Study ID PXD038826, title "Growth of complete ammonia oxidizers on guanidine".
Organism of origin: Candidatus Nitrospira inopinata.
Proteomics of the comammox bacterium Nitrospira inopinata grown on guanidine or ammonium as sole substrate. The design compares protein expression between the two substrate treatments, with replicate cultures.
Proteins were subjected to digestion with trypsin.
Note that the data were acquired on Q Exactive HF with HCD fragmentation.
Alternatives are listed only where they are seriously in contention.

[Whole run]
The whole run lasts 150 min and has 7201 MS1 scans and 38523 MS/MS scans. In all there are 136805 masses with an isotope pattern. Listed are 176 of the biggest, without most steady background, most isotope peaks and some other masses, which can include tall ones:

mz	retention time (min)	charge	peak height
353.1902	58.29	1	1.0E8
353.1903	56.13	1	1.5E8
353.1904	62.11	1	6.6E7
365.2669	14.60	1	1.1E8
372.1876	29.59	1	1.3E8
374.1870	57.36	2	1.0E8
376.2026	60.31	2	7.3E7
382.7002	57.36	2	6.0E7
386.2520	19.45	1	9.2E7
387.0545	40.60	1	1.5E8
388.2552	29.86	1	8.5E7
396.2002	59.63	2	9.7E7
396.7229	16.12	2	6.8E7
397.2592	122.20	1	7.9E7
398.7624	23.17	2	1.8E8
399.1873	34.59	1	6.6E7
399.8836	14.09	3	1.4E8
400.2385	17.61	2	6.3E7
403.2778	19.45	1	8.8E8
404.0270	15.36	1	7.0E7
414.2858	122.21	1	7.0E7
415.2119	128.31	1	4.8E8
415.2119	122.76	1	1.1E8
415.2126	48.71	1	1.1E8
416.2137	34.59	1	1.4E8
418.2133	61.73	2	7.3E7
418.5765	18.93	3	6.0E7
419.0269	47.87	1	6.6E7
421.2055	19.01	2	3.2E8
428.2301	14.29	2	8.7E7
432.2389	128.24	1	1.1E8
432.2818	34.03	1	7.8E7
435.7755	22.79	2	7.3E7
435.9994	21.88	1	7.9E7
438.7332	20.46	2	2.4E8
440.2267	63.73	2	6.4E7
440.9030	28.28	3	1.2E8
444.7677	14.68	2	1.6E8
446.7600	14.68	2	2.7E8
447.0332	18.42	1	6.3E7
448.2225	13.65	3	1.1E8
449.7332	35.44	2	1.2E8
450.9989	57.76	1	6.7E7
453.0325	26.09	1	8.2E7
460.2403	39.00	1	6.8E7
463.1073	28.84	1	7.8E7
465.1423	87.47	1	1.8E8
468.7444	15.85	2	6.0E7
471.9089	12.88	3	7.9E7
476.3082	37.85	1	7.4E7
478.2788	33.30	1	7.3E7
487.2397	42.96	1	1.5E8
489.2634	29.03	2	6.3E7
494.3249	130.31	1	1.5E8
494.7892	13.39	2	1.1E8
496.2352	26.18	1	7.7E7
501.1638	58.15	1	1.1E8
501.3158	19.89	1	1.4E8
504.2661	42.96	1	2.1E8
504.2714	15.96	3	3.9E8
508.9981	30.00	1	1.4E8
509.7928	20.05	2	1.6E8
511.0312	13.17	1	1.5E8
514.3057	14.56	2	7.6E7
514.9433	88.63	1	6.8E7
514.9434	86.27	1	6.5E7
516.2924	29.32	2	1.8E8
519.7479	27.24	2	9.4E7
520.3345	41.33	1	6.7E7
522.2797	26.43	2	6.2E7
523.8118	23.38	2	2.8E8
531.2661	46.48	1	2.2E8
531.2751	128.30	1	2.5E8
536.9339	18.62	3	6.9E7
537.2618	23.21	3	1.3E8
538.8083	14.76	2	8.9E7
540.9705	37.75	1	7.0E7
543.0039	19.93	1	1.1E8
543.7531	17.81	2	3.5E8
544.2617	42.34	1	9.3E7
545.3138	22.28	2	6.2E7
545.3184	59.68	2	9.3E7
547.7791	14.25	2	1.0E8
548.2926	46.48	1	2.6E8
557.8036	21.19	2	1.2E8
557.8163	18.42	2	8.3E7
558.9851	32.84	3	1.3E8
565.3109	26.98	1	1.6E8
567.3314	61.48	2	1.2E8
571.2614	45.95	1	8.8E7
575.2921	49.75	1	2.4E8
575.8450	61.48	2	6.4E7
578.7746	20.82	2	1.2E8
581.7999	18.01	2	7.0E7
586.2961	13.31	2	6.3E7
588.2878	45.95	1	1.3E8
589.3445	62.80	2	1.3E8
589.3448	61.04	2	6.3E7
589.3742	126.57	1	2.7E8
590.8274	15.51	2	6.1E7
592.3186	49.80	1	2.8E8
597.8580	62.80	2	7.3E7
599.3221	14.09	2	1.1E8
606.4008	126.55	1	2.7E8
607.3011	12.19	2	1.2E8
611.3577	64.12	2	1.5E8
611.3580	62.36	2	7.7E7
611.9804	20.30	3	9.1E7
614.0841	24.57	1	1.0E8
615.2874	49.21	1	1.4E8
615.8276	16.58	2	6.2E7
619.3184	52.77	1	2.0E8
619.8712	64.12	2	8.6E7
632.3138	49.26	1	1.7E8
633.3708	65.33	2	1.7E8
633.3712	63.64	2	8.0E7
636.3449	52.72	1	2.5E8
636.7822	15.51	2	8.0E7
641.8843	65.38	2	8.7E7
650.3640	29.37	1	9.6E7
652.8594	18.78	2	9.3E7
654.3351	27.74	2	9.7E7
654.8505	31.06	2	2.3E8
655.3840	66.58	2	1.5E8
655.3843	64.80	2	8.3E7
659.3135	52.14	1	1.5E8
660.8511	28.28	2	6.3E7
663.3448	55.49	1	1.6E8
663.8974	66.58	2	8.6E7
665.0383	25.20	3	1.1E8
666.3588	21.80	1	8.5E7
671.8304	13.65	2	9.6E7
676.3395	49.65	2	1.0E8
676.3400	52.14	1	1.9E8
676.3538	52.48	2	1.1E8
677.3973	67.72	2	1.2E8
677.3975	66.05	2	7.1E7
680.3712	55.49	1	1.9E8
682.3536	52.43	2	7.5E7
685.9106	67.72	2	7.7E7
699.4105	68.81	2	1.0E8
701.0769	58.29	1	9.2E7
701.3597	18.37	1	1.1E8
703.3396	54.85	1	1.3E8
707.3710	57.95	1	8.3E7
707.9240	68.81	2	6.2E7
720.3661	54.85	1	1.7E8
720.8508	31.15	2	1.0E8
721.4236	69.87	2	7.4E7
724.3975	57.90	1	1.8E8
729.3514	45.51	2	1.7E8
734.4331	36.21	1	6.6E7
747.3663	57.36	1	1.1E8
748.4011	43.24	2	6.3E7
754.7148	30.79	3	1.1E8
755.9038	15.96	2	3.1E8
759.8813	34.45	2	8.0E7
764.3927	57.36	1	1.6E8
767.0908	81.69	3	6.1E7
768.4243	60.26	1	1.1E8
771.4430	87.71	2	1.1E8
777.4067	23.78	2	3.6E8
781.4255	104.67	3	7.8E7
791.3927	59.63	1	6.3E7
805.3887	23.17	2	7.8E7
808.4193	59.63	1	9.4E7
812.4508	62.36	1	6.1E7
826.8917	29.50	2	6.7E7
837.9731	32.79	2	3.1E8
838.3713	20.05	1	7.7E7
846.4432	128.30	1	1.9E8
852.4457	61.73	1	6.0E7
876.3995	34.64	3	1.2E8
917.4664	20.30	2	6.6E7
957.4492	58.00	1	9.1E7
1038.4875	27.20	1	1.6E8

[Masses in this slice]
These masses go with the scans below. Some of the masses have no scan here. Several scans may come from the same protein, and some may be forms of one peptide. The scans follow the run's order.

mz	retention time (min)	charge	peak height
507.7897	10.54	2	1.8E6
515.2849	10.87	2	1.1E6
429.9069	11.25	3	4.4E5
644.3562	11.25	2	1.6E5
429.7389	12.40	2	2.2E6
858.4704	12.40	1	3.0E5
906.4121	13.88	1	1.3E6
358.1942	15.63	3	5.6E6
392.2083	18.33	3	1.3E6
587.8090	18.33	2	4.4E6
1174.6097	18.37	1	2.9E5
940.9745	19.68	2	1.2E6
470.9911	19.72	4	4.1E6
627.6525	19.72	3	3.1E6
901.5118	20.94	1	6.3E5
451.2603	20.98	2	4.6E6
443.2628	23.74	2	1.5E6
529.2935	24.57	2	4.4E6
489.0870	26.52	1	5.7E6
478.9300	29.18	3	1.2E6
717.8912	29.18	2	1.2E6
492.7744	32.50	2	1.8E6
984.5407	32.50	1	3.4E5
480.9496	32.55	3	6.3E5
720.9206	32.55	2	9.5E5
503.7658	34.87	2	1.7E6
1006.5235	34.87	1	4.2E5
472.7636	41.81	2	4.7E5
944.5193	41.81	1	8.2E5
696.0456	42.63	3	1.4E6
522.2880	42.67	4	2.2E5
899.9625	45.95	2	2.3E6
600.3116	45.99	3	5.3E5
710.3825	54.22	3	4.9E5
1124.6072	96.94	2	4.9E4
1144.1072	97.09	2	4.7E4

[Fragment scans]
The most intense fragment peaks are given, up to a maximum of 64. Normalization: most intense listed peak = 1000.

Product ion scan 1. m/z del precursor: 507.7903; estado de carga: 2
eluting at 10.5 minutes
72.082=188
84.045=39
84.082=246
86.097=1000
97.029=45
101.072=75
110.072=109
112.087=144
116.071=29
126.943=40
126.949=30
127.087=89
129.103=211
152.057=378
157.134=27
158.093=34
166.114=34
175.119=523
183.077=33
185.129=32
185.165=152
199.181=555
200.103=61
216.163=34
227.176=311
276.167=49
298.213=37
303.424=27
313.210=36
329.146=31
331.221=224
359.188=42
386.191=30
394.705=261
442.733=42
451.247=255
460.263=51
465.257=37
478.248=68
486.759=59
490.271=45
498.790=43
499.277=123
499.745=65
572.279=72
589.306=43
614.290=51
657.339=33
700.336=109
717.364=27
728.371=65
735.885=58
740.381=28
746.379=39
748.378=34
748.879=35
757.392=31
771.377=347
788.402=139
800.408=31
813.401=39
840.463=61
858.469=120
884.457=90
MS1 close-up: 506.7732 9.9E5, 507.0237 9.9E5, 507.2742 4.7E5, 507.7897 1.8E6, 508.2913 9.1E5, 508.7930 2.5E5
First choice: LLAQEERR
Probability correct: 99%
Other candidates: n/a
Protein: LysM domain-containing protein (NITINOP_2059, A0A0S4KRR2, Candidatus Nitrospira)
Peak annotations: 84.045 -> immonium E-H2O | 86.097 -> immonium L/I | 101.072 -> immonium Q | 112.087 -> immonium R-NH3 | 157.134 -> int LA-CO | 158.093 -> y1-NH3 | 175.119 -> y1 | 185.129 -> int LA | 199.181 -> a2 | 200.103 -> int AQ | 227.176 -> b2 | 298.213 -> b3 | 313.210 -> y2-H2O | 329.146 -> int AQE | 331.221 -> y2 | 359.188 -> y5++ | 386.191 -> y6-NH3++ | 394.705 -> y6++ | 442.733 -> y7-NH3++ | 451.247 -> y7++ | 460.263 -> y3 | 499.277 -> parent-NH3++ | 572.279 -> y4-NH3 | 589.306 -> y4 | 700.336 -> y5-NH3 | 717.364 -> y5 | 771.377 -> y6-NH3 | 788.402 -> y6 | 840.463 -> b7 | 884.457 -> y7-NH3

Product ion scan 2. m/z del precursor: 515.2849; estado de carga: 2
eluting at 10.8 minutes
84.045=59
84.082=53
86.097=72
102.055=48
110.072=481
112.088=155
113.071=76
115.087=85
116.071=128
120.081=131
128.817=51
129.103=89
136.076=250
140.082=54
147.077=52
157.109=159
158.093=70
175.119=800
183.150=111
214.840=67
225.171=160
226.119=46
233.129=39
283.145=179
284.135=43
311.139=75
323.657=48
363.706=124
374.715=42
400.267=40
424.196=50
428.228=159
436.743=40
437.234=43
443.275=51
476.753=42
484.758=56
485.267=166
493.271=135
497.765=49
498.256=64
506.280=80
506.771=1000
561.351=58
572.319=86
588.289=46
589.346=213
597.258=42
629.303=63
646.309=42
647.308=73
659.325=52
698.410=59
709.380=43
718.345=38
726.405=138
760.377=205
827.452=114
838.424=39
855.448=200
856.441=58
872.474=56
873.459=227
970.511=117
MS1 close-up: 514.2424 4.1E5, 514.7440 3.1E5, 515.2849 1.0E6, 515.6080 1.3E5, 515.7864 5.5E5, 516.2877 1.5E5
First choice: RITAFHER
Probability correct: 99%
Other candidates: n/a
Protein: Histidinol dehydrogenase (hisD, A0A0S4KP49, Candidatus Nitrospira)
Peak annotations: 84.045 -> immonium E-H2O | 86.097 -> immonium L/I | 102.055 -> immonium E | 110.072 -> immonium H | 112.088 -> immonium R-NH3 | 120.081 -> immonium F | 157.109 -> y1-H2O | 158.093 -> y1-NH3 | 175.119 -> y1 | 363.706 -> b6++ | 424.196 -> y3-NH3 | 428.228 -> b7++ | 437.234 -> y7++ | 506.280 -> parent-H2O++ | 506.771 -> parent-NH3++ | 561.351 -> a5 | 572.319 -> b5-NH3 | 588.289 -> y4 | 589.346 -> b5 | 659.325 -> y5 | 698.410 -> a6 | 709.380 -> b6-NH3 | 726.405 -> b6 | 760.377 -> y6 | 827.452 -> a7 | 838.424 -> b7-NH3 | 855.448 -> b7 | 873.459 -> y7

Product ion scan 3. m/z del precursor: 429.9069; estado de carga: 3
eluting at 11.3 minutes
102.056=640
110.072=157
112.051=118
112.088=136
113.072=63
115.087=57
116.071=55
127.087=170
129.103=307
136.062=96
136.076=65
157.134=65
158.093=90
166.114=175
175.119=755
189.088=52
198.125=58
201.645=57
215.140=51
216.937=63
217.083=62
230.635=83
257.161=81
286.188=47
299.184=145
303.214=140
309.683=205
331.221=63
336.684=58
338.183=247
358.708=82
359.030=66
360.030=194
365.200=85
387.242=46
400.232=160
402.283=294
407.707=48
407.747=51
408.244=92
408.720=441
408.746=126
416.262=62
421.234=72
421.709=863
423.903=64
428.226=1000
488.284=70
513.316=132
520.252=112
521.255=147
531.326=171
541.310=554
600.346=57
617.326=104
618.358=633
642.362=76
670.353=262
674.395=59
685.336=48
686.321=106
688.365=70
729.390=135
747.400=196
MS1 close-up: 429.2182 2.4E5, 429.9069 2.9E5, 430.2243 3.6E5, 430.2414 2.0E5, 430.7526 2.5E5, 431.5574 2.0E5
First choice: RAAELESEVKR
Probability correct: 99%
Other candidates: n/a
Protein: LysM domain-containing protein (NITINOP_2059, A0A0S4KRR2, Candidatus Nitrospira)
Peak annotations: 102.056 -> immonium E | 112.088 -> immonium R-NH3 | 158.093 -> y1-NH3 | 175.119 -> y1 | 189.088 -> int ES-CO | 201.645 -> y3++ | 217.083 -> int ES | 257.161 -> y4-H2O++ | 286.188 -> y2-NH3 | 299.184 -> b3 | 303.214 -> y2 | 309.683 -> y5++ | 365.200 -> y6-H2O++ | 400.232 -> a4 | 402.283 -> y3 | 423.903 -> parent-H2O+++ | 428.226 -> b4 | 513.316 -> y4-H2O | 531.326 -> y4 | 541.310 -> b5 | 600.346 -> y5-H2O | 618.358 -> y5 | 642.362 -> a6 | 670.353 -> b6 | 729.390 -> y6-H2O | 747.400 -> y6

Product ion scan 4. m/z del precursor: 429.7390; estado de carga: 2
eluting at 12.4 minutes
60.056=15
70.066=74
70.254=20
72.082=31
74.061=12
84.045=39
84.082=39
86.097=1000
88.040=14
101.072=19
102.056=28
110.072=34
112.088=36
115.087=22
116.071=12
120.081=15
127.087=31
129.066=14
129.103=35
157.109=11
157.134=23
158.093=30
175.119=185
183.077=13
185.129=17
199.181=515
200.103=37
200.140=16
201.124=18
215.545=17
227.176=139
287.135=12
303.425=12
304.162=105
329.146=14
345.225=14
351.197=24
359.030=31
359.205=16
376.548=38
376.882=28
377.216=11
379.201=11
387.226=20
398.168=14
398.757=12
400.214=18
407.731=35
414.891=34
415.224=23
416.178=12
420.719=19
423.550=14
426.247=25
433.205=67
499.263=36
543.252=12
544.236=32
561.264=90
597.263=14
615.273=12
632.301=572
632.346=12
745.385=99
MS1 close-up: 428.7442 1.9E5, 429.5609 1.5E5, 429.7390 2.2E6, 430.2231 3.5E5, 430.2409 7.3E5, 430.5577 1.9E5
Against scan 1, this peptide measures about 156.10 Da lighter. The peaks in common include scan 1's b2 and y1. Shifted by that mass: scan 1's y3 to 304.162 (y2 here), y4 to 433.205 (y3 here), y5 to 561.264 (y4 here), y6 to 632.301 (y5 here).
First choice: LLAQEER
Probability correct: 99%
Other candidates: n/a
Protein: LysM domain-containing protein (NITINOP_2059, A0A0S4KRR2, Candidatus Nitrospira)
Peak annotations: 84.045 -> immonium E-H2O | 86.097 -> immonium L/I | 101.072 -> immonium Q | 102.056 -> immonium E | 112.088 -> immonium R-NH3 | 157.109 -> y1-H2O | 157.134 -> int LA-CO | 158.093 -> y1-NH3 | 175.119 -> y1 | 185.129 -> int LA | 199.181 -> a2 | 200.103 -> int AQ | 227.176 -> b2 | 287.135 -> y2-NH3 | 304.162 -> y2 | 329.146 -> int AQE | 416.178 -> y3-NH3 | 433.205 -> y3 | 543.252 -> y4-H2O | 544.236 -> y4-NH3 | 561.264 -> y4 | 615.273 -> y5-NH3 | 632.301 -> y5 | 745.385 -> y6

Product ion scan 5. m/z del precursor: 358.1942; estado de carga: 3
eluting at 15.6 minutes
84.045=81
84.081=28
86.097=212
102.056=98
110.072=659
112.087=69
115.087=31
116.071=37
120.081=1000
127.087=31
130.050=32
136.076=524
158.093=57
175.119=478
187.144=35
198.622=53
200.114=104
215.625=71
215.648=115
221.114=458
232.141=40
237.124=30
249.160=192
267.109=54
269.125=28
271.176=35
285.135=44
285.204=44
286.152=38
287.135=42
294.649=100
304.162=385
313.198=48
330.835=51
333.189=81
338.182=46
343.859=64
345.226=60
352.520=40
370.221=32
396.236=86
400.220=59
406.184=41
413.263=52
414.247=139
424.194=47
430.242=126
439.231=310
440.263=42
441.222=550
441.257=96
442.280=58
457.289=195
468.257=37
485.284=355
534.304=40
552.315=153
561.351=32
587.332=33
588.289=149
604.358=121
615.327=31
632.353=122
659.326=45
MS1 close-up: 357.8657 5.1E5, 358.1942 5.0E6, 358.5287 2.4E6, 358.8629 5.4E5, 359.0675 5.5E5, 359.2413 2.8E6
Compared with scan 2, this peptide measures about 43.01 Da heavier. Recurring here: that scan's y1, y4 and y5. Moved by the same mass: scan 2's b5 to 632.353.
First choice: [Carbamyl]-RITAFHER
Probability correct: 90%
Other candidates: n/a
Protein: Histidinol dehydrogenase (hisD, A0A0S4KP49, Candidatus Nitrospira)
Peak annotations: 84.045 -> immonium E-H2O | 86.097 -> immonium L/I | 102.056 -> immonium E | 110.072 -> immonium H | 112.087 -> immonium R-NH3 | 120.081 -> immonium F | 158.093 -> y1-NH3 | 175.119 -> y1 | 198.622 -> b3-H2O++ | 200.114 -> b1 | 221.114 -> y3++ | 267.109 -> int HE | 285.135 -> int FH | 285.204 -> a2 | 286.152 -> y2-H2O | 287.135 -> y2-NH3 | 294.649 -> y4++ | 304.162 -> y2 | 313.198 -> b2 | 352.520 -> parent-NH3+++ | 396.236 -> b3-H2O | 414.247 -> b3 | 424.194 -> y3-NH3 | 441.222 -> y3 | 457.289 -> a4 | 468.257 -> b4-NH3 | 485.284 -> b4 | 588.289 -> y4 | 604.358 -> a5 | 615.327 -> b5-NH3 | 632.353 -> b5 | 659.326 -> y5

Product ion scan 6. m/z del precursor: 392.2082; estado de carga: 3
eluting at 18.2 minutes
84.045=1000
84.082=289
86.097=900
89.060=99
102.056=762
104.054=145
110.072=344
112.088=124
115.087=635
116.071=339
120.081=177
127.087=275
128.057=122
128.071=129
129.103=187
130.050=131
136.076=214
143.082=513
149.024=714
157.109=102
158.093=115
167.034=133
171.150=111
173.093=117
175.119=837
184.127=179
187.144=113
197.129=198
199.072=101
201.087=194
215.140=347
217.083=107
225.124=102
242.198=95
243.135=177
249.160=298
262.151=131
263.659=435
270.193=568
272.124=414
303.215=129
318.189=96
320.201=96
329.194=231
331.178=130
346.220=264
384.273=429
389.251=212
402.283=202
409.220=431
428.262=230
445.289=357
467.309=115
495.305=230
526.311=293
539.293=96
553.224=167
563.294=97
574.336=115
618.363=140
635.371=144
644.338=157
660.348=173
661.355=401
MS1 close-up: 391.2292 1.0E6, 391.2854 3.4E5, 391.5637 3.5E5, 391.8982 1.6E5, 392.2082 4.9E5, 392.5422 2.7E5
First choice: AAELESEVK[Carbamyl]R
Probability correct: 90%
Other candidates: n/a
Protein: LysM domain-containing protein (NITINOP_2059, A0A0S4KRR2, Candidatus Nitrospira)
Peak annotations: 84.045 -> immonium E-H2O | 86.097 -> immonium L/I | 102.056 -> immonium E | 112.088 -> immonium R-NH3 | 115.087 -> a2 | 143.082 -> b2 | 157.109 -> y1-H2O | 158.093 -> y1-NH3 | 175.119 -> y1 | 272.124 -> b3 | 329.194 -> y2-NH3 | 346.220 -> y2 | 428.262 -> y3-NH3 | 445.289 -> y3 | 574.336 -> y4 | 644.338 -> y5-NH3

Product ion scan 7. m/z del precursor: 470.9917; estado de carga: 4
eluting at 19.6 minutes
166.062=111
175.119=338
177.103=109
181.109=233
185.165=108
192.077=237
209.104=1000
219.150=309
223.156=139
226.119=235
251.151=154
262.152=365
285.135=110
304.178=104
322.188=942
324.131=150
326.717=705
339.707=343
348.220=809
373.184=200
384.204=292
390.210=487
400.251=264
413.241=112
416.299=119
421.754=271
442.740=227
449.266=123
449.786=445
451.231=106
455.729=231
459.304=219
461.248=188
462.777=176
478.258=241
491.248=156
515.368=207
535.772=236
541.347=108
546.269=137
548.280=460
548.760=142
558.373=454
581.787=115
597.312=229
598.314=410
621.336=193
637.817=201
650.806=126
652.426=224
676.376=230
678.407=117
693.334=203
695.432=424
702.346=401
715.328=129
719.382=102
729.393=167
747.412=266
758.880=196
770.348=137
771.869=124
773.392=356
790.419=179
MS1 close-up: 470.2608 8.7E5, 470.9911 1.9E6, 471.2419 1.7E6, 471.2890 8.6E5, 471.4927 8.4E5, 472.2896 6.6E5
First choice: unassigned

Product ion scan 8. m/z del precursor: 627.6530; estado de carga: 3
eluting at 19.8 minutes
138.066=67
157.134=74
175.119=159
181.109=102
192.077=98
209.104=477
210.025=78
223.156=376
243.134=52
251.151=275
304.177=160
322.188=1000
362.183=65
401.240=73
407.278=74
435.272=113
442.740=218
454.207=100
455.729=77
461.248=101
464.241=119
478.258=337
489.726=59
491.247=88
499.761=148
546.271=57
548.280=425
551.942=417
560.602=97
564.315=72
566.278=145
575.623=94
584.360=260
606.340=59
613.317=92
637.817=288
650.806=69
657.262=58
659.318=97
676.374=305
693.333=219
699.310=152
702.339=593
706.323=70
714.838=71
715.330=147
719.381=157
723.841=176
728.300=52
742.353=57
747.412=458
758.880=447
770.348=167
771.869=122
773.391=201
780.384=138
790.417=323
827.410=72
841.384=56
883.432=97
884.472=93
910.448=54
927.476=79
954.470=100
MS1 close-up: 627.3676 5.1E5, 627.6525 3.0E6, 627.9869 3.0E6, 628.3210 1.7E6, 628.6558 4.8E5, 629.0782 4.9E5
First choice: LAHIEGFDAHAK[Carbamyl]SAQSR
Probability correct: 85%
Other candidates: n/a
Protein: Histidinol dehydrogenase (hisD, A0A0S4KP49, Candidatus Nitrospira)
Peak annotations: 157.134 -> a2 | 175.119 -> y1 | 181.109 -> int AH-CO | 209.104 -> int AH | 223.156 -> int HI-CO | 243.134 -> int IE | 251.151 -> int HI | 304.177 -> b3-H2O | 322.188 -> b3 | 407.278 -> a4 | 435.272 -> b4 | 455.729 -> y8-NH3++ | 461.248 -> y4 | 464.241 -> y8++ | 491.247 -> y9-NH3++ | 499.761 -> y9++ | 546.271 -> b10++ | 548.280 -> y5 | 564.315 -> b5 | 566.278 -> y15+++ | 650.806 -> y12-NH3++ | 659.318 -> y12++ | 714.838 -> y13-H2O++ | 715.330 -> y13-NH3++ | 719.381 -> y6 | 723.841 -> y13++ | 771.869 -> y14-NH3++ | 773.391 -> y7-NH3 | 780.384 -> y14++ | 790.417 -> y7 | 883.432 -> b8 | 910.448 -> y8-NH3 | 927.476 -> y8 | 954.470 -> b9

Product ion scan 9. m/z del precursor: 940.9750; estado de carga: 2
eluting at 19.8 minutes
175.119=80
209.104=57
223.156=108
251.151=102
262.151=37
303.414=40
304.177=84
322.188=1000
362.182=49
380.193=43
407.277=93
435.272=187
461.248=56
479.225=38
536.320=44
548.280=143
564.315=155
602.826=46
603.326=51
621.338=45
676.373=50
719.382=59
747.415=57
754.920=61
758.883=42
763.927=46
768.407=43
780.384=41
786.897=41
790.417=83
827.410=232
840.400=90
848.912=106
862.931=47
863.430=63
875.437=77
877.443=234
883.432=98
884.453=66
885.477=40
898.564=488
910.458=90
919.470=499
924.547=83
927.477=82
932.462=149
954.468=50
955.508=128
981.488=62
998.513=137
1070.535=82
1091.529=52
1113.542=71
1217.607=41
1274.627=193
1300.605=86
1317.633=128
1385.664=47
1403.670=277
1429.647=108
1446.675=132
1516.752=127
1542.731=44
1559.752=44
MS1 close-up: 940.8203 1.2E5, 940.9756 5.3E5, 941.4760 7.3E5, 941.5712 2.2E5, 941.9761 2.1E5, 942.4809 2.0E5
The same neutral mass as scan 8, in a different charge state and at about the same time. The peaks in common include that scan's b9, y1, y4, y5, y6, y7, y8 and y14++.
First choice: LAHIEGFDAHAK[Carbamyl]SAQSR
Probability correct: 90%
Other candidates: n/a
Protein: Histidinol dehydrogenase (hisD, A0A0S4KP49, Candidatus Nitrospira)
Peak annotations: 175.119 -> y1 | 209.104 -> int AH | 223.156 -> int HI-CO | 251.151 -> int HI | 262.151 -> y2 | 304.177 -> b3-H2O | 322.188 -> b3 | 362.182 -> int HIE-H2O | 380.193 -> int HIE | 407.277 -> a4 | 435.272 -> b4 | 461.248 -> y4 | 536.320 -> a5 | 548.280 -> y5 | 564.315 -> b5 | 603.326 -> b6-H2O | 621.338 -> b6 | 719.382 -> y6 | 768.407 -> b7 | 780.384 -> y14++ | 790.417 -> y7 | 840.400 -> y15-NH3++ | 848.912 -> y15++ | 883.432 -> b8 | 910.458 -> y8-NH3 | 927.477 -> y8 | 932.462 -> parent-NH3++ | 954.468 -> b9 | 981.488 -> y9-NH3 | 998.513 -> y9 | 1091.529 -> b10 | 1113.542 -> y10 | 1300.605 -> y12-NH3 | 1317.633 -> y12 | 1403.670 -> b13-NH3 | 1429.647 -> y13-NH3 | 1446.675 -> y13 | 1542.731 -> y14-NH3 | 1559.752 -> y14

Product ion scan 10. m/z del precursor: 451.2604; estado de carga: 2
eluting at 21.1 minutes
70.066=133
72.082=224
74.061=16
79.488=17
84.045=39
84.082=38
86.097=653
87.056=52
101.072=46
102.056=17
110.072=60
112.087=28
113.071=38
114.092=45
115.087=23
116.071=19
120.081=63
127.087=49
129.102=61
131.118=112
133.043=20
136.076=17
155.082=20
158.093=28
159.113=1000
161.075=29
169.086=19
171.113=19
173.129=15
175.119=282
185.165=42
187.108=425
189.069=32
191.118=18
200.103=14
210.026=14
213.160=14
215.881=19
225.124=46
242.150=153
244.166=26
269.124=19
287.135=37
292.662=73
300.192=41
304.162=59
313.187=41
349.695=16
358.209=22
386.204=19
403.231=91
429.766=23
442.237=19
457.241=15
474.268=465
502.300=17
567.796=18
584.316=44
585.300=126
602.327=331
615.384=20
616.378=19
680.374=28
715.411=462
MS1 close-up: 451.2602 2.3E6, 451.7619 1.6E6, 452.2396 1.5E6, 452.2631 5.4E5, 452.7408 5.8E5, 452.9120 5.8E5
First choice: SVLQAVER
Probability correct: 99%
Other candidates: n/a
Protein: Histidinol dehydrogenase (hisD, A0A0S4KP49, Candidatus Nitrospira)
Peak annotations: 72.082 -> immonium V | 84.045 -> immonium E-H2O | 86.097 -> immonium L/I | 101.072 -> immonium Q | 102.056 -> immonium E | 112.087 -> immonium R-NH3 | 158.093 -> y1-NH3 | 159.113 -> a2 | 171.113 -> int AV | 175.119 -> y1 | 185.165 -> int VL-CO | 187.108 -> b2 | 200.103 -> int QA | 213.160 -> int VL | 242.150 -> int LQ | 287.135 -> y2-NH3 | 292.662 -> y5-H2O++ | 300.192 -> b3 | 304.162 -> y2 | 313.187 -> int LQA | 349.695 -> y6-NH3++ | 358.209 -> y6++ | 386.204 -> y3-NH3 | 403.231 -> y3 | 457.241 -> y4-NH3 | 474.268 -> y4 | 584.316 -> y5-H2O | 585.300 -> y5-NH3 | 602.327 -> y5 | 715.411 -> y6

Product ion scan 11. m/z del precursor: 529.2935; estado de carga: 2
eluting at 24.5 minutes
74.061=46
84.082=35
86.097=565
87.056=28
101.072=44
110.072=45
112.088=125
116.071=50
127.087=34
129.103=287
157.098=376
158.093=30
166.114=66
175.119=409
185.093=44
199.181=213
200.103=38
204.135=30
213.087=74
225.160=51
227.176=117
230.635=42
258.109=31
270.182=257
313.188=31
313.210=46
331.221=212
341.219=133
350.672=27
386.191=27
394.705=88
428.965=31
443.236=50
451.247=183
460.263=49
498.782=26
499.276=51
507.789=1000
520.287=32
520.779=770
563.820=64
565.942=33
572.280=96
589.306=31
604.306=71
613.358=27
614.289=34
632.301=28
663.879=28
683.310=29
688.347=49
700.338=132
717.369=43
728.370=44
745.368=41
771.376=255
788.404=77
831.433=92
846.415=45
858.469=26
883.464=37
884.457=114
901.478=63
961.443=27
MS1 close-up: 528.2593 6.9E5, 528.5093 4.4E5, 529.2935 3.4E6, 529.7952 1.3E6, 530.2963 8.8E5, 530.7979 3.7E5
Against scan 1, the neutral mass is about 43.01 Da heavier. Recurring here: that scan's y1, y2, y3, y4, y5, y6, y6++ and y7++. Moved by the same mass: scan 1's b2 to 270.182, b3 to 341.219, b7 to 883.464.
First choice: [Carbamyl]-LLAQEERR
Probability correct: 90%
Other candidates: n/a
Protein: LysM domain-containing protein (NITINOP_2059, A0A0S4KRR2, Candidatus Nitrospira)
Peak annotations: 86.097 -> immonium L/I | 101.072 -> immonium Q | 112.088 -> immonium R-NH3 | 129.103 -> a1 | 157.098 -> b1 | 158.093 -> y1-NH3 | 175.119 -> y1 | 200.103 -> int AQ | 258.109 -> int QE | 270.182 -> b2 | 313.188 -> int LAQ | 313.210 -> y2-H2O | 331.221 -> y2 | 341.219 -> b3 | 350.672 -> y5-NH3++ | 386.191 -> y6-NH3++ | 394.705 -> y6++ | 443.236 -> y3-NH3 | 451.247 -> y7++ | 460.263 -> y3 | 520.287 -> parent-H2O++ | 520.779 -> parent-NH3++ | 572.280 -> y4-NH3 | 589.306 -> y4 | 700.338 -> y5-NH3 | 717.369 -> y5 | 771.376 -> y6-NH3 | 788.404 -> y6 | 883.464 -> b7 | 884.457 -> y7-NH3 | 901.478 -> y7

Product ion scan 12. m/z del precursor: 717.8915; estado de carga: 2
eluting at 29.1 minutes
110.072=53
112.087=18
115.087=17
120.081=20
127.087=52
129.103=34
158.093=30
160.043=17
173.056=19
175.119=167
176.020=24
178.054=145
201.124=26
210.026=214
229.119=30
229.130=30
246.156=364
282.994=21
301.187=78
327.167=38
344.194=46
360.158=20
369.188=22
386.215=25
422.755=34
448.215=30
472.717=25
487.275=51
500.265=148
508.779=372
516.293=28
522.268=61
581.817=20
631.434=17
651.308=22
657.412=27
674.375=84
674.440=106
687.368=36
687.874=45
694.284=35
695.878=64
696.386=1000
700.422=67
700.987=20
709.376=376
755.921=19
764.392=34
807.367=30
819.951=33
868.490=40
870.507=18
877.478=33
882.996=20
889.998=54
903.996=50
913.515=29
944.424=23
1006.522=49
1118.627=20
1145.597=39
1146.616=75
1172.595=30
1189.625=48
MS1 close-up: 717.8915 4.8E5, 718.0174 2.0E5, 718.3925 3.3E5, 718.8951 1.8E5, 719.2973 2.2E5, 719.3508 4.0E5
First choice: TK[Carbamyl]RELLEFEAR
Probability correct: 55%
Other candidates: [Carbamyl]-TKRELLEFEAR (30%)
Protein: LysM domain-containing protein (NITINOP_2059, A0A0S4KRR2, Candidatus Nitrospira)
Peak annotations (top candidate): 112.087 -> immonium R-NH3 | 120.081 -> immonium F | 158.093 -> y1-NH3 | 175.119 -> y1 | 229.130 -> y2-NH3 | 246.156 -> y2 | 522.268 -> y4 | 581.817 -> y9++ | 651.308 -> y5 | 709.376 -> parent-NH3++ | 764.392 -> y6 | 877.478 -> y7 | 913.515 -> b7 | 1006.522 -> y8 | 1145.597 -> y9-NH3 | 1172.595 -> b9-NH3 | 1189.625 -> b9

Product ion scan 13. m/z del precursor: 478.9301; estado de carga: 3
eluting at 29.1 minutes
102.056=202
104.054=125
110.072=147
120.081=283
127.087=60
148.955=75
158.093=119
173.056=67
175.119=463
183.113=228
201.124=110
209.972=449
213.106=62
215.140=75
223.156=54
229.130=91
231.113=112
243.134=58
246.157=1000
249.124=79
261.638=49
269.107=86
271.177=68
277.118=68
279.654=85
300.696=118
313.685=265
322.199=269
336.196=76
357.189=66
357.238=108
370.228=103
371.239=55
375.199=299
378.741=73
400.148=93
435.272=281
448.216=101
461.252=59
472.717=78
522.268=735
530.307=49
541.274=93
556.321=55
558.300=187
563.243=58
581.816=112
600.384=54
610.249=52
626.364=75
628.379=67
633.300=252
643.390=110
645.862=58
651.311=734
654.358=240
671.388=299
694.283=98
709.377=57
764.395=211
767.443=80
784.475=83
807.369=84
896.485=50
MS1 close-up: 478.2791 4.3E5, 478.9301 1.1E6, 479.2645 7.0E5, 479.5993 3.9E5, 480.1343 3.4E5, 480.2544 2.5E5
First choice: [Carbamyl]-TKRELLEFEAR
Probability correct: 75%
Other candidates: TK[Carbamyl]RELLEFEAR (15%)
Protein: LysM domain-containing protein (NITINOP_2059, A0A0S4KRR2, Candidatus Nitrospira)
Peak annotations (top candidate): 102.056 -> immonium E | 120.081 -> immonium F | 158.093 -> y1-NH3 | 175.119 -> y1 | 215.140 -> int EL-CO | 229.130 -> y2-NH3 | 243.134 -> int EL | 246.157 -> y2 | 249.124 -> int EF-CO | 261.638 -> y4++ | 277.118 -> int EF | 279.654 -> b4++ | 336.196 -> b5++ | 357.189 -> y3-H2O | 375.199 -> y3 | 522.268 -> y4 | 530.307 -> a4 | 541.274 -> b4-NH3 | 558.300 -> b4 | 581.816 -> y9++ | 633.300 -> y5-H2O | 643.390 -> a5 | 645.862 -> y10++ | 651.311 -> y5 | 654.358 -> b5-NH3 | 671.388 -> b5 | 764.395 -> y6 | 767.443 -> b6-NH3 | 784.475 -> b6 | 896.485 -> b7-NH3

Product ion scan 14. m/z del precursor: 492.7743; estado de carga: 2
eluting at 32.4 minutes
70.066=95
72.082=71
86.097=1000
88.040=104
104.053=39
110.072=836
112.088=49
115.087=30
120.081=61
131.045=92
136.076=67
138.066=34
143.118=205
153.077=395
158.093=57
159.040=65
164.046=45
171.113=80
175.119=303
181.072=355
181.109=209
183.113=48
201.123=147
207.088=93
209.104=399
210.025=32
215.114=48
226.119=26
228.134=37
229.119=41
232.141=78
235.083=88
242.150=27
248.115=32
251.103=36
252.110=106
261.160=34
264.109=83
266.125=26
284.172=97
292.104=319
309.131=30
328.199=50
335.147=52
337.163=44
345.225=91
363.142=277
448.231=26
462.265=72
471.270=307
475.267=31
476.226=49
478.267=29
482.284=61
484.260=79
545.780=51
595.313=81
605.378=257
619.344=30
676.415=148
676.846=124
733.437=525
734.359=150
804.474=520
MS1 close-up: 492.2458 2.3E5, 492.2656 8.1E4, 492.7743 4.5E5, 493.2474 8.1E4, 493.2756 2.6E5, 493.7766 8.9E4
First choice: [Carbamyl]-HAGALFLGR
Probability correct: 90%
Other candidates: n/a
Protein: Histidinol dehydrogenase (hisD, A0A0S4KP49, Candidatus Nitrospira)
Peak annotations: 86.097 -> immonium L/I | 110.072 -> immonium H | 112.088 -> immonium R-NH3 | 120.081 -> immonium F | 143.118 -> int LG-CO | 153.077 -> a1 | 158.093 -> y1-NH3 | 171.113 -> int LG | 175.119 -> y1 | 181.072 -> b1 | 215.114 -> y2-NH3 | 232.141 -> y2 | 242.150 -> int GAL | 252.110 -> b2 | 261.160 -> int LF | 309.131 -> b3 | 328.199 -> y3-NH3 | 345.225 -> y3 | 475.267 -> y4-NH3 | 484.260 -> parent-NH3++ | 605.378 -> y5 | 676.415 -> y6 | 733.437 -> y7 | 804.474 -> y8

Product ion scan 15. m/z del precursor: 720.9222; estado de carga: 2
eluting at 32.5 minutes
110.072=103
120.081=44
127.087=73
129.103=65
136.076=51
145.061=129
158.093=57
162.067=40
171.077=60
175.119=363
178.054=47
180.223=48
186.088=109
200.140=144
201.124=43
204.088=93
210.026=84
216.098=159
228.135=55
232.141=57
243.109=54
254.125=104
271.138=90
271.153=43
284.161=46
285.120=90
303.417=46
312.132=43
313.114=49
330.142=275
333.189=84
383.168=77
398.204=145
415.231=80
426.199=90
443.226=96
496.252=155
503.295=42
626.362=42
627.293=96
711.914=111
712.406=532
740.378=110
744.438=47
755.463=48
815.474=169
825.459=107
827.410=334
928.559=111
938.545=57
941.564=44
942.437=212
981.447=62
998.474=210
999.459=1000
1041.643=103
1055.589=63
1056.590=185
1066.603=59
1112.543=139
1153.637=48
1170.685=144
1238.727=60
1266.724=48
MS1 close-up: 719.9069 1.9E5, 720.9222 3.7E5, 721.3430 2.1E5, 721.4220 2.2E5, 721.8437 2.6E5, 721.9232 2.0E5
First choice: NRELLAQIQSIR
Probability correct: 99%
Other candidates: n/a
Protein: LysM domain-containing protein (NITINOP_2059, A0A0S4KRR2, Candidatus Nitrospira)
Peak annotations: 158.093 -> y1-NH3 | 175.119 -> y1 | 254.125 -> b2-NH3 | 271.153 -> b2 | 383.168 -> b3-NH3 | 496.252 -> b4-NH3 | 503.295 -> y4 | 626.362 -> b5 | 711.914 -> parent-H2O++ | 712.406 -> parent-NH3++ | 744.438 -> y6 | 815.474 -> y7 | 825.459 -> b7 | 928.559 -> y8 | 938.545 -> b8 | 1041.643 -> y9 | 1066.603 -> b9 | 1153.637 -> b10 | 1170.685 -> y10 | 1238.727 -> a11 | 1266.724 -> b11

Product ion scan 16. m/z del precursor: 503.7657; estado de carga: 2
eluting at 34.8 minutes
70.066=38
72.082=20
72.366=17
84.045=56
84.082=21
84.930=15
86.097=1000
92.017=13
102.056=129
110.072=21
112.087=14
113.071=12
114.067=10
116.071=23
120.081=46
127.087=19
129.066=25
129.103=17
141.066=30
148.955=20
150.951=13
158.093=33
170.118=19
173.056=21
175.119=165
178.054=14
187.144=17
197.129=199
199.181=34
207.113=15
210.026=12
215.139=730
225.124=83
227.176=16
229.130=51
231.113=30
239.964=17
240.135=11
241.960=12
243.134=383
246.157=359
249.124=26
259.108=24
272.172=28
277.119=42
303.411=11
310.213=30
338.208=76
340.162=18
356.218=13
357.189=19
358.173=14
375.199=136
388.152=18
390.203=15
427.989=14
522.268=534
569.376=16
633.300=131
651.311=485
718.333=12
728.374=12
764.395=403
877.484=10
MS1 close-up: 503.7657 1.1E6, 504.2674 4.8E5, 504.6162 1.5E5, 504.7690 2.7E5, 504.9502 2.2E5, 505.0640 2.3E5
First choice: ELLEFEAR
Probability correct: 99%
Other candidates: n/a
Protein: LysM domain-containing protein (NITINOP_2059, A0A0S4KRR2, Candidatus Nitrospira)
Peak annotations: 84.045 -> immonium E-H2O | 86.097 -> immonium L/I | 102.056 -> a1 | 112.087 -> immonium R-NH3 | 120.081 -> immonium F | 158.093 -> y1-NH3 | 175.119 -> y1 | 199.181 -> int LL-CO | 215.139 -> a2 | 225.124 -> b2-H2O | 227.176 -> int LL | 229.130 -> y2-NH3 | 243.134 -> b2 | 246.157 -> y2 | 249.124 -> int EF-CO | 259.108 -> int EF-H2O | 277.119 -> int EF | 338.208 -> b3-H2O | 356.218 -> b3 | 357.189 -> y3-H2O | 358.173 -> y3-NH3 | 375.199 -> y3 | 390.203 -> int LEF | 522.268 -> y4 | 633.300 -> y5-H2O | 651.311 -> y5 | 764.395 -> y6 | 877.484 -> y7

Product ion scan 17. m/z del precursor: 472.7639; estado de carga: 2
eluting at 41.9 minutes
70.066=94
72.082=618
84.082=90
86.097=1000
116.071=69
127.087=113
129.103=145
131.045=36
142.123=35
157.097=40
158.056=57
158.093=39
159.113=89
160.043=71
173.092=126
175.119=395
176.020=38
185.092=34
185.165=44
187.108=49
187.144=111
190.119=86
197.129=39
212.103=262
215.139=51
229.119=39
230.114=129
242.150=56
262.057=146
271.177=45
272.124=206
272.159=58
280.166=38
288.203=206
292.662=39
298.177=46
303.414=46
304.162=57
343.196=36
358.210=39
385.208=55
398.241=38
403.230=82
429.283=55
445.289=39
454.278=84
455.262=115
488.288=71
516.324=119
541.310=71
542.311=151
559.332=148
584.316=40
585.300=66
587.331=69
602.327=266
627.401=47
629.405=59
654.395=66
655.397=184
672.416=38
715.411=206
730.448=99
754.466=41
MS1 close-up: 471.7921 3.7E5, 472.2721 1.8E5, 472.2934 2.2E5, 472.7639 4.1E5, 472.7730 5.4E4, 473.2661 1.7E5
Against scan 10, this peptide measures about 43.01 Da heavier. The peaks in common include that scan's y1, y2, y3, y5, y6 and y6++. Moved by the same mass: that scan's b2 to 230.114, b3 to 343.196.
First choice: [Carbamyl]-SVLQAVER
Probability correct: 90%
Other candidates: n/a
Protein: Histidinol dehydrogenase (hisD, A0A0S4KP49, Candidatus Nitrospira)
Peak annotations: 72.082 -> immonium V | 86.097 -> immonium L/I | 131.045 -> b1 | 158.093 -> y1-NH3 | 175.119 -> y1 | 212.103 -> b2-H2O | 229.119 -> int VE | 230.114 -> b2 | 242.150 -> int LQ | 292.662 -> y5-H2O++ | 304.162 -> y2 | 343.196 -> b3 | 358.210 -> y6++ | 403.230 -> y3 | 584.316 -> y5-H2O | 585.300 -> y5-NH3 | 602.327 -> y5 | 715.411 -> y6

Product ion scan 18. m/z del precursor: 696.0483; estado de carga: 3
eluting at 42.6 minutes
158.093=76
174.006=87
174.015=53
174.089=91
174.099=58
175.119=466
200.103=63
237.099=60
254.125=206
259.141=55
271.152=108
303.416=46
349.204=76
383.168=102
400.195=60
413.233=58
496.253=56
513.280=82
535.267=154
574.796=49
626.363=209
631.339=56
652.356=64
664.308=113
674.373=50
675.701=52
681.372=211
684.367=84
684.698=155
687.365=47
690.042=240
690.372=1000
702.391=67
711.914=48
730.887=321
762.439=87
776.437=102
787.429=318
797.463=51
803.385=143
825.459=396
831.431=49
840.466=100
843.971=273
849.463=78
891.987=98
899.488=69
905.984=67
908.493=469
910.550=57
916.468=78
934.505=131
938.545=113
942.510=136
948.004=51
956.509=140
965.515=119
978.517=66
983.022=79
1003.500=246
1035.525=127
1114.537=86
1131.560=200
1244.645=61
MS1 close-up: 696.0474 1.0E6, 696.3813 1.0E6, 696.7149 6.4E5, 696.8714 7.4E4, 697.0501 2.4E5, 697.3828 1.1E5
Compared with scan 15, this peptide measures about 645.29 Da heavier. Shared peaks include that scan's b2, b5, b7, b8 and y1.
First choice: NRELLAQIQSIREQMTR
Probability correct: 99%
Other candidates: n/a
Protein: LysM domain-containing protein (NITINOP_2059, A0A0S4KRR2, Candidatus Nitrospira)
Peak annotations: 158.093 -> y1-NH3 | 175.119 -> y1 | 200.103 -> int AQ | 254.125 -> b2-NH3 | 259.141 -> y2-NH3 | 271.152 -> b2 | 349.204 -> b6++ | 383.168 -> b3-NH3 | 400.195 -> b3 | 413.233 -> b7++ | 496.253 -> b4-NH3 | 513.280 -> b4 | 535.267 -> y4 | 574.796 -> y9++ | 626.363 -> b5 | 631.339 -> y10++ | 664.308 -> y5 | 690.042 -> parent-H2O+++ | 690.372 -> parent-NH3+++ | 711.914 -> b12++ | 730.887 -> y12++ | 776.437 -> b13++ | 787.429 -> y13++ | 797.463 -> a7 | 803.385 -> y6-NH3 | 825.459 -> b7 | 840.466 -> b14++ | 843.971 -> y14++ | 899.488 -> y15-H2O++ | 905.984 -> b15++ | 908.493 -> y15++ | 910.550 -> a8 | 916.468 -> y7-NH3 | 938.545 -> b8 | 948.004 -> b16-NH3++ | 956.509 -> b16++ | 1003.500 -> y8-NH3 | 1131.560 -> y9-NH3 | 1244.645 -> y10-NH3

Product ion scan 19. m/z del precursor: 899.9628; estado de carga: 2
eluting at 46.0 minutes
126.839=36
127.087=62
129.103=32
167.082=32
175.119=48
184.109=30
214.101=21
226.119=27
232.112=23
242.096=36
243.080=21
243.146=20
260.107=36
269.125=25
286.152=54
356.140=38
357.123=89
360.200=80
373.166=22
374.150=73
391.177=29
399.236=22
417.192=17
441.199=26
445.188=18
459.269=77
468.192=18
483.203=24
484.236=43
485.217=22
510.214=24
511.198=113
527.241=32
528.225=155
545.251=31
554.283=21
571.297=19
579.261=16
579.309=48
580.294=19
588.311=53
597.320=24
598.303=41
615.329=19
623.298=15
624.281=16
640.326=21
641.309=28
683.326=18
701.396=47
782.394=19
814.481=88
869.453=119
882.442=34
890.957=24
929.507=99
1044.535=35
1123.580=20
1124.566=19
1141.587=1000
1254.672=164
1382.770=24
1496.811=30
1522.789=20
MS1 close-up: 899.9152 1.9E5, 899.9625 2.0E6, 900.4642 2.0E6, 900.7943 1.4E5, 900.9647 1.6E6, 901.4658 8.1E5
First choice: QMNK[Carbamyl]LPDDIIEVGQR
Probability correct: 90%
Other candidates: n/a
Protein: LysM domain-containing protein (NITINOP_2059, A0A0S4KRR2, Candidatus Nitrospira)
Peak annotations: 175.119 -> y1 | 232.112 -> a2 | 242.096 -> b2-H2O | 243.080 -> b2-NH3 | 260.107 -> b2 | 286.152 -> y2-NH3 | 356.140 -> b3-H2O | 357.123 -> b3-NH3 | 360.200 -> y3 | 374.150 -> b3 | 399.236 -> int NK[Carbamyl]L | 417.192 -> int MNK[Carbamyl] | 441.199 -> int LPDD | 459.269 -> y4 | 527.241 -> b4-H2O | 528.225 -> b4-NH3 | 545.251 -> b4 | 554.283 -> int PDDII | 571.297 -> y10++ | 588.311 -> y5 | 640.326 -> b5-H2O | 641.309 -> b5-NH3 | 683.326 -> int PDDIIE | 701.396 -> y6 | 814.481 -> y7 | 890.957 -> parent-H2O++ | 929.507 -> y8 | 1044.535 -> y9 | 1123.580 -> y10-H2O | 1124.566 -> y10-NH3 | 1141.587 -> y10 | 1254.672 -> y11 | 1522.789 -> y13-NH3

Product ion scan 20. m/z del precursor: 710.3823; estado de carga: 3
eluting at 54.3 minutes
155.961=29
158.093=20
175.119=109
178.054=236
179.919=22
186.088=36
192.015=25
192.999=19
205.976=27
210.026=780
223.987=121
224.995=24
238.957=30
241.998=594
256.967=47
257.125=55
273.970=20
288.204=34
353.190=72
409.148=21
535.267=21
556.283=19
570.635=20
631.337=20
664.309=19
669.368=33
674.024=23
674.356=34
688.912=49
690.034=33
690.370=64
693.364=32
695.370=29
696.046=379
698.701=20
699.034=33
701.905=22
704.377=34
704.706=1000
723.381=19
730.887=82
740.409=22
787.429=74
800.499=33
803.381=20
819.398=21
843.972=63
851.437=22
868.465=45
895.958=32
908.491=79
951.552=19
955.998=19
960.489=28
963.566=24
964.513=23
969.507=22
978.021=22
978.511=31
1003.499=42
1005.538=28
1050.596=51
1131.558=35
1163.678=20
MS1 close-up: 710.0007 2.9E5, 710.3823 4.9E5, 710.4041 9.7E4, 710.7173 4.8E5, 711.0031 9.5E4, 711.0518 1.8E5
Relative to scan 18, the neutral mass is about 43.00 Da heavier. The peaks in common include that scan's y1, y4, y5, y10++, y12++, y13++, y14++ and y15++. Shifted by that mass, divided by the ion's charge: scan 18's b4 to 556.283, b5 to 669.368, b7 to 868.465, b16++ to 978.021.
First choice: [Carbamyl]-NRELLAQIQSIREQMTR
Probability correct: 75%
Other candidates: n/a
Protein: LysM domain-containing protein (NITINOP_2059, A0A0S4KRR2, Candidatus Nitrospira), if the peptide is right
Peak annotations: 158.093 -> y1-NH3 | 175.119 -> y1 | 535.267 -> y4 | 556.283 -> b4 | 631.337 -> y10++ | 664.309 -> y5 | 669.368 -> b5 | 695.370 -> y11++ | 704.377 -> parent-H2O+++ | 704.706 -> parent-NH3+++ | 723.381 -> b6-NH3 | 730.887 -> y12++ | 740.409 -> b6 | 787.429 -> y13++ | 803.381 -> y6-NH3 | 843.972 -> y14++ | 851.437 -> b7-NH3 | 868.465 -> b7 | 908.491 -> y15++ | 969.507 -> b16-NH3++ | 978.021 -> b16++ | 1003.499 -> y8-NH3 | 1131.558 -> y9-NH3

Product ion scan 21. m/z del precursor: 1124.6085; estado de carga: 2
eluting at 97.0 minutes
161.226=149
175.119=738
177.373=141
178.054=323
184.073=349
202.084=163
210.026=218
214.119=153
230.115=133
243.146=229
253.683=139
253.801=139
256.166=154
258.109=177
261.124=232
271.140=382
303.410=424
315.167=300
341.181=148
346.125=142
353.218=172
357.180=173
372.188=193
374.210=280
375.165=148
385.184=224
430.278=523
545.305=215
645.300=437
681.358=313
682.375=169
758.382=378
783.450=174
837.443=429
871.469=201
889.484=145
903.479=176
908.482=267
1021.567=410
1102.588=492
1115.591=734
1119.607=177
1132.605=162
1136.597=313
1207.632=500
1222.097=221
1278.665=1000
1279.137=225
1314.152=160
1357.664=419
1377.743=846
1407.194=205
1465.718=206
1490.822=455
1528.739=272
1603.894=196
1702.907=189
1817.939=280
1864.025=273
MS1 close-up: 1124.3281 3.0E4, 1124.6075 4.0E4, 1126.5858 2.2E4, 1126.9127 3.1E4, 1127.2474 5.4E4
First choice: [Carbamyl]-GGINPYLLVAADIAGVTEIYR
Probability correct: 85%
Other candidates: n/a
Protein: Histidinol dehydrogenase (hisD, A0A0S4KP49, Candidatus Nitrospira)
Peak annotations: 175.119 -> y1 | 243.146 -> a3 | 258.109 -> int AAD | 261.124 -> int PY | 271.140 -> b3 | 357.180 -> int VAAD | 374.210 -> int PYL | 375.165 -> int NPY | 385.184 -> b4 | 645.300 -> b6 | 681.358 -> y5 | 758.382 -> b7 | 837.443 -> y7 | 871.469 -> b8 | 908.482 -> y8 | 1021.567 -> y9 | 1115.591 -> parent-H2O++ | 1136.597 -> y10 | 1207.632 -> y11 | 1278.665 -> y12 | 1377.743 -> y13 | 1490.822 -> y14 | 1603.894 -> y15 | 1864.025 -> y17

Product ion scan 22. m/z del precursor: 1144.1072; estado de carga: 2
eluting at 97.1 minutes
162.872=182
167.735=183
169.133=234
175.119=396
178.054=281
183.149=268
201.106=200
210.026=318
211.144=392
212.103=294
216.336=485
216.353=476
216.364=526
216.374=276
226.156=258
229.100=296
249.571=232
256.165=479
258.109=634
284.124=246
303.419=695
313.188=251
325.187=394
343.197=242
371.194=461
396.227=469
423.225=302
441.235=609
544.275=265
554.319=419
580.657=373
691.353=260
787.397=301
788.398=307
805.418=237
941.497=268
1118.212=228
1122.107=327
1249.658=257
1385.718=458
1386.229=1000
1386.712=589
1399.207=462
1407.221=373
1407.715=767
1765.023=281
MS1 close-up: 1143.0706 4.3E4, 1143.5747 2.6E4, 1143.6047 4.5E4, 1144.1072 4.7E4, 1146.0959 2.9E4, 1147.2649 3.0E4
First choice: none found

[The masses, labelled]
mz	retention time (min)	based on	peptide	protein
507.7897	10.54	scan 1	LLAQEERR	LysM domain-containing protein (A0A0S4KRR2)
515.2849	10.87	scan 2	RITAFHER	hisD
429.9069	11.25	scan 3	RAAELESEVKR	LysM domain-containing protein (A0A0S4KRR2)
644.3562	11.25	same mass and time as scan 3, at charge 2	RAAELESEVKR	LysM domain-containing protein (A0A0S4KRR2)
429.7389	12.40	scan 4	LLAQEER	LysM domain-containing protein (A0A0S4KRR2)
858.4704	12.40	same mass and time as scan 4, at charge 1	LLAQEER	LysM domain-containing protein (A0A0S4KRR2)
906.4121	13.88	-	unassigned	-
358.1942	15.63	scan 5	[Carbamyl]-RITAFHER	hisD
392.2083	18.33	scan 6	AAELESEVK[Carbamyl]R	LysM domain-containing protein (A0A0S4KRR2)
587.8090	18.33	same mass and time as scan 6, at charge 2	AAELESEVK[Carbamyl]R	LysM domain-containing protein (A0A0S4KRR2)
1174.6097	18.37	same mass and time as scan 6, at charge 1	AAELESEVK[Carbamyl]R	LysM domain-containing protein (A0A0S4KRR2)
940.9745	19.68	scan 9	LAHIEGFDAHAK[Carbamyl]SAQSR	hisD
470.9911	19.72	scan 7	unassigned	-
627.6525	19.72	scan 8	LAHIEGFDAHAK[Carbamyl]SAQSR	hisD
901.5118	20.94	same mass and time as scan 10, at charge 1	SVLQAVER	hisD
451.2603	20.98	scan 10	SVLQAVER	hisD
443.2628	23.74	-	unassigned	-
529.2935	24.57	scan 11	[Carbamyl]-LLAQEERR	LysM domain-containing protein (A0A0S4KRR2)
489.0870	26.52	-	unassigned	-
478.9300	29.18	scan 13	[Carbamyl]-TKRELLEFEAR (site uncertain)	LysM domain-containing protein (A0A0S4KRR2)
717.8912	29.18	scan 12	TK[Carbamyl]RELLEFEAR (site uncertain)	LysM domain-containing protein (A0A0S4KRR2)
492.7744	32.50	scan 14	[Carbamyl]-HAGALFLGR	hisD
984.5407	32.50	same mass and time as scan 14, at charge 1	[Carbamyl]-HAGALFLGR	hisD
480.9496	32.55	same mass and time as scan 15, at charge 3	NRELLAQIQSIR	LysM domain-containing protein (A0A0S4KRR2)
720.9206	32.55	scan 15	NRELLAQIQSIR	LysM domain-containing protein (A0A0S4KRR2)
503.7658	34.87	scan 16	ELLEFEAR	LysM domain-containing protein (A0A0S4KRR2)
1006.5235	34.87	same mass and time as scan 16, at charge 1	ELLEFEAR	LysM domain-containing protein (A0A0S4KRR2)
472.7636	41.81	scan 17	[Carbamyl]-SVLQAVER	hisD
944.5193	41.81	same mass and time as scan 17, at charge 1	[Carbamyl]-SVLQAVER	hisD
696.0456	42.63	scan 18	NRELLAQIQSIREQMTR	LysM domain-containing protein (A0A0S4KRR2)
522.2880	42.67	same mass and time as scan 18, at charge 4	NRELLAQIQSIREQMTR	LysM domain-containing protein (A0A0S4KRR2)
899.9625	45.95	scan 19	QMNK[Carbamyl]LPDDIIEVGQR	LysM domain-containing protein (A0A0S4KRR2)
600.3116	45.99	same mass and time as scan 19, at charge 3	QMNK[Carbamyl]LPDDIIEVGQR	LysM domain-containing protein (A0A0S4KRR2)
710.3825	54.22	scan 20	[Carbamyl]-NRELLAQIQSIREQMTR (uncertain)	LysM domain-containing protein (A0A0S4KRR2), if the peptide is right
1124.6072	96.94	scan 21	[Carbamyl]-GGINPYLLVAADIAGVTEIYR	hisD
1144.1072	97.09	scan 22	unassigned	-

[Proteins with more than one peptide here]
- Scans 1, 3, 4, 6, 11, 12, 13, 15, 16, 18 and 19: 9 peptides of LysM domain-containing protein (NITINOP_2059, A0A0S4KRR2, Candidatus Nitrospira). These scans cover residues 59-104 and 204-218 of its 224 residues. Scan 20 may belong here too.
- Scans 2, 5, 8, 9, 10, 14, 17 and 21: 5 peptides of Histidinol dehydrogenase (hisD, A0A0S4KP49, Candidatus Nitrospira). These scans cover residues 35-42, 93-100, 164-184, 343-351 and 409-425 of its 427 residues.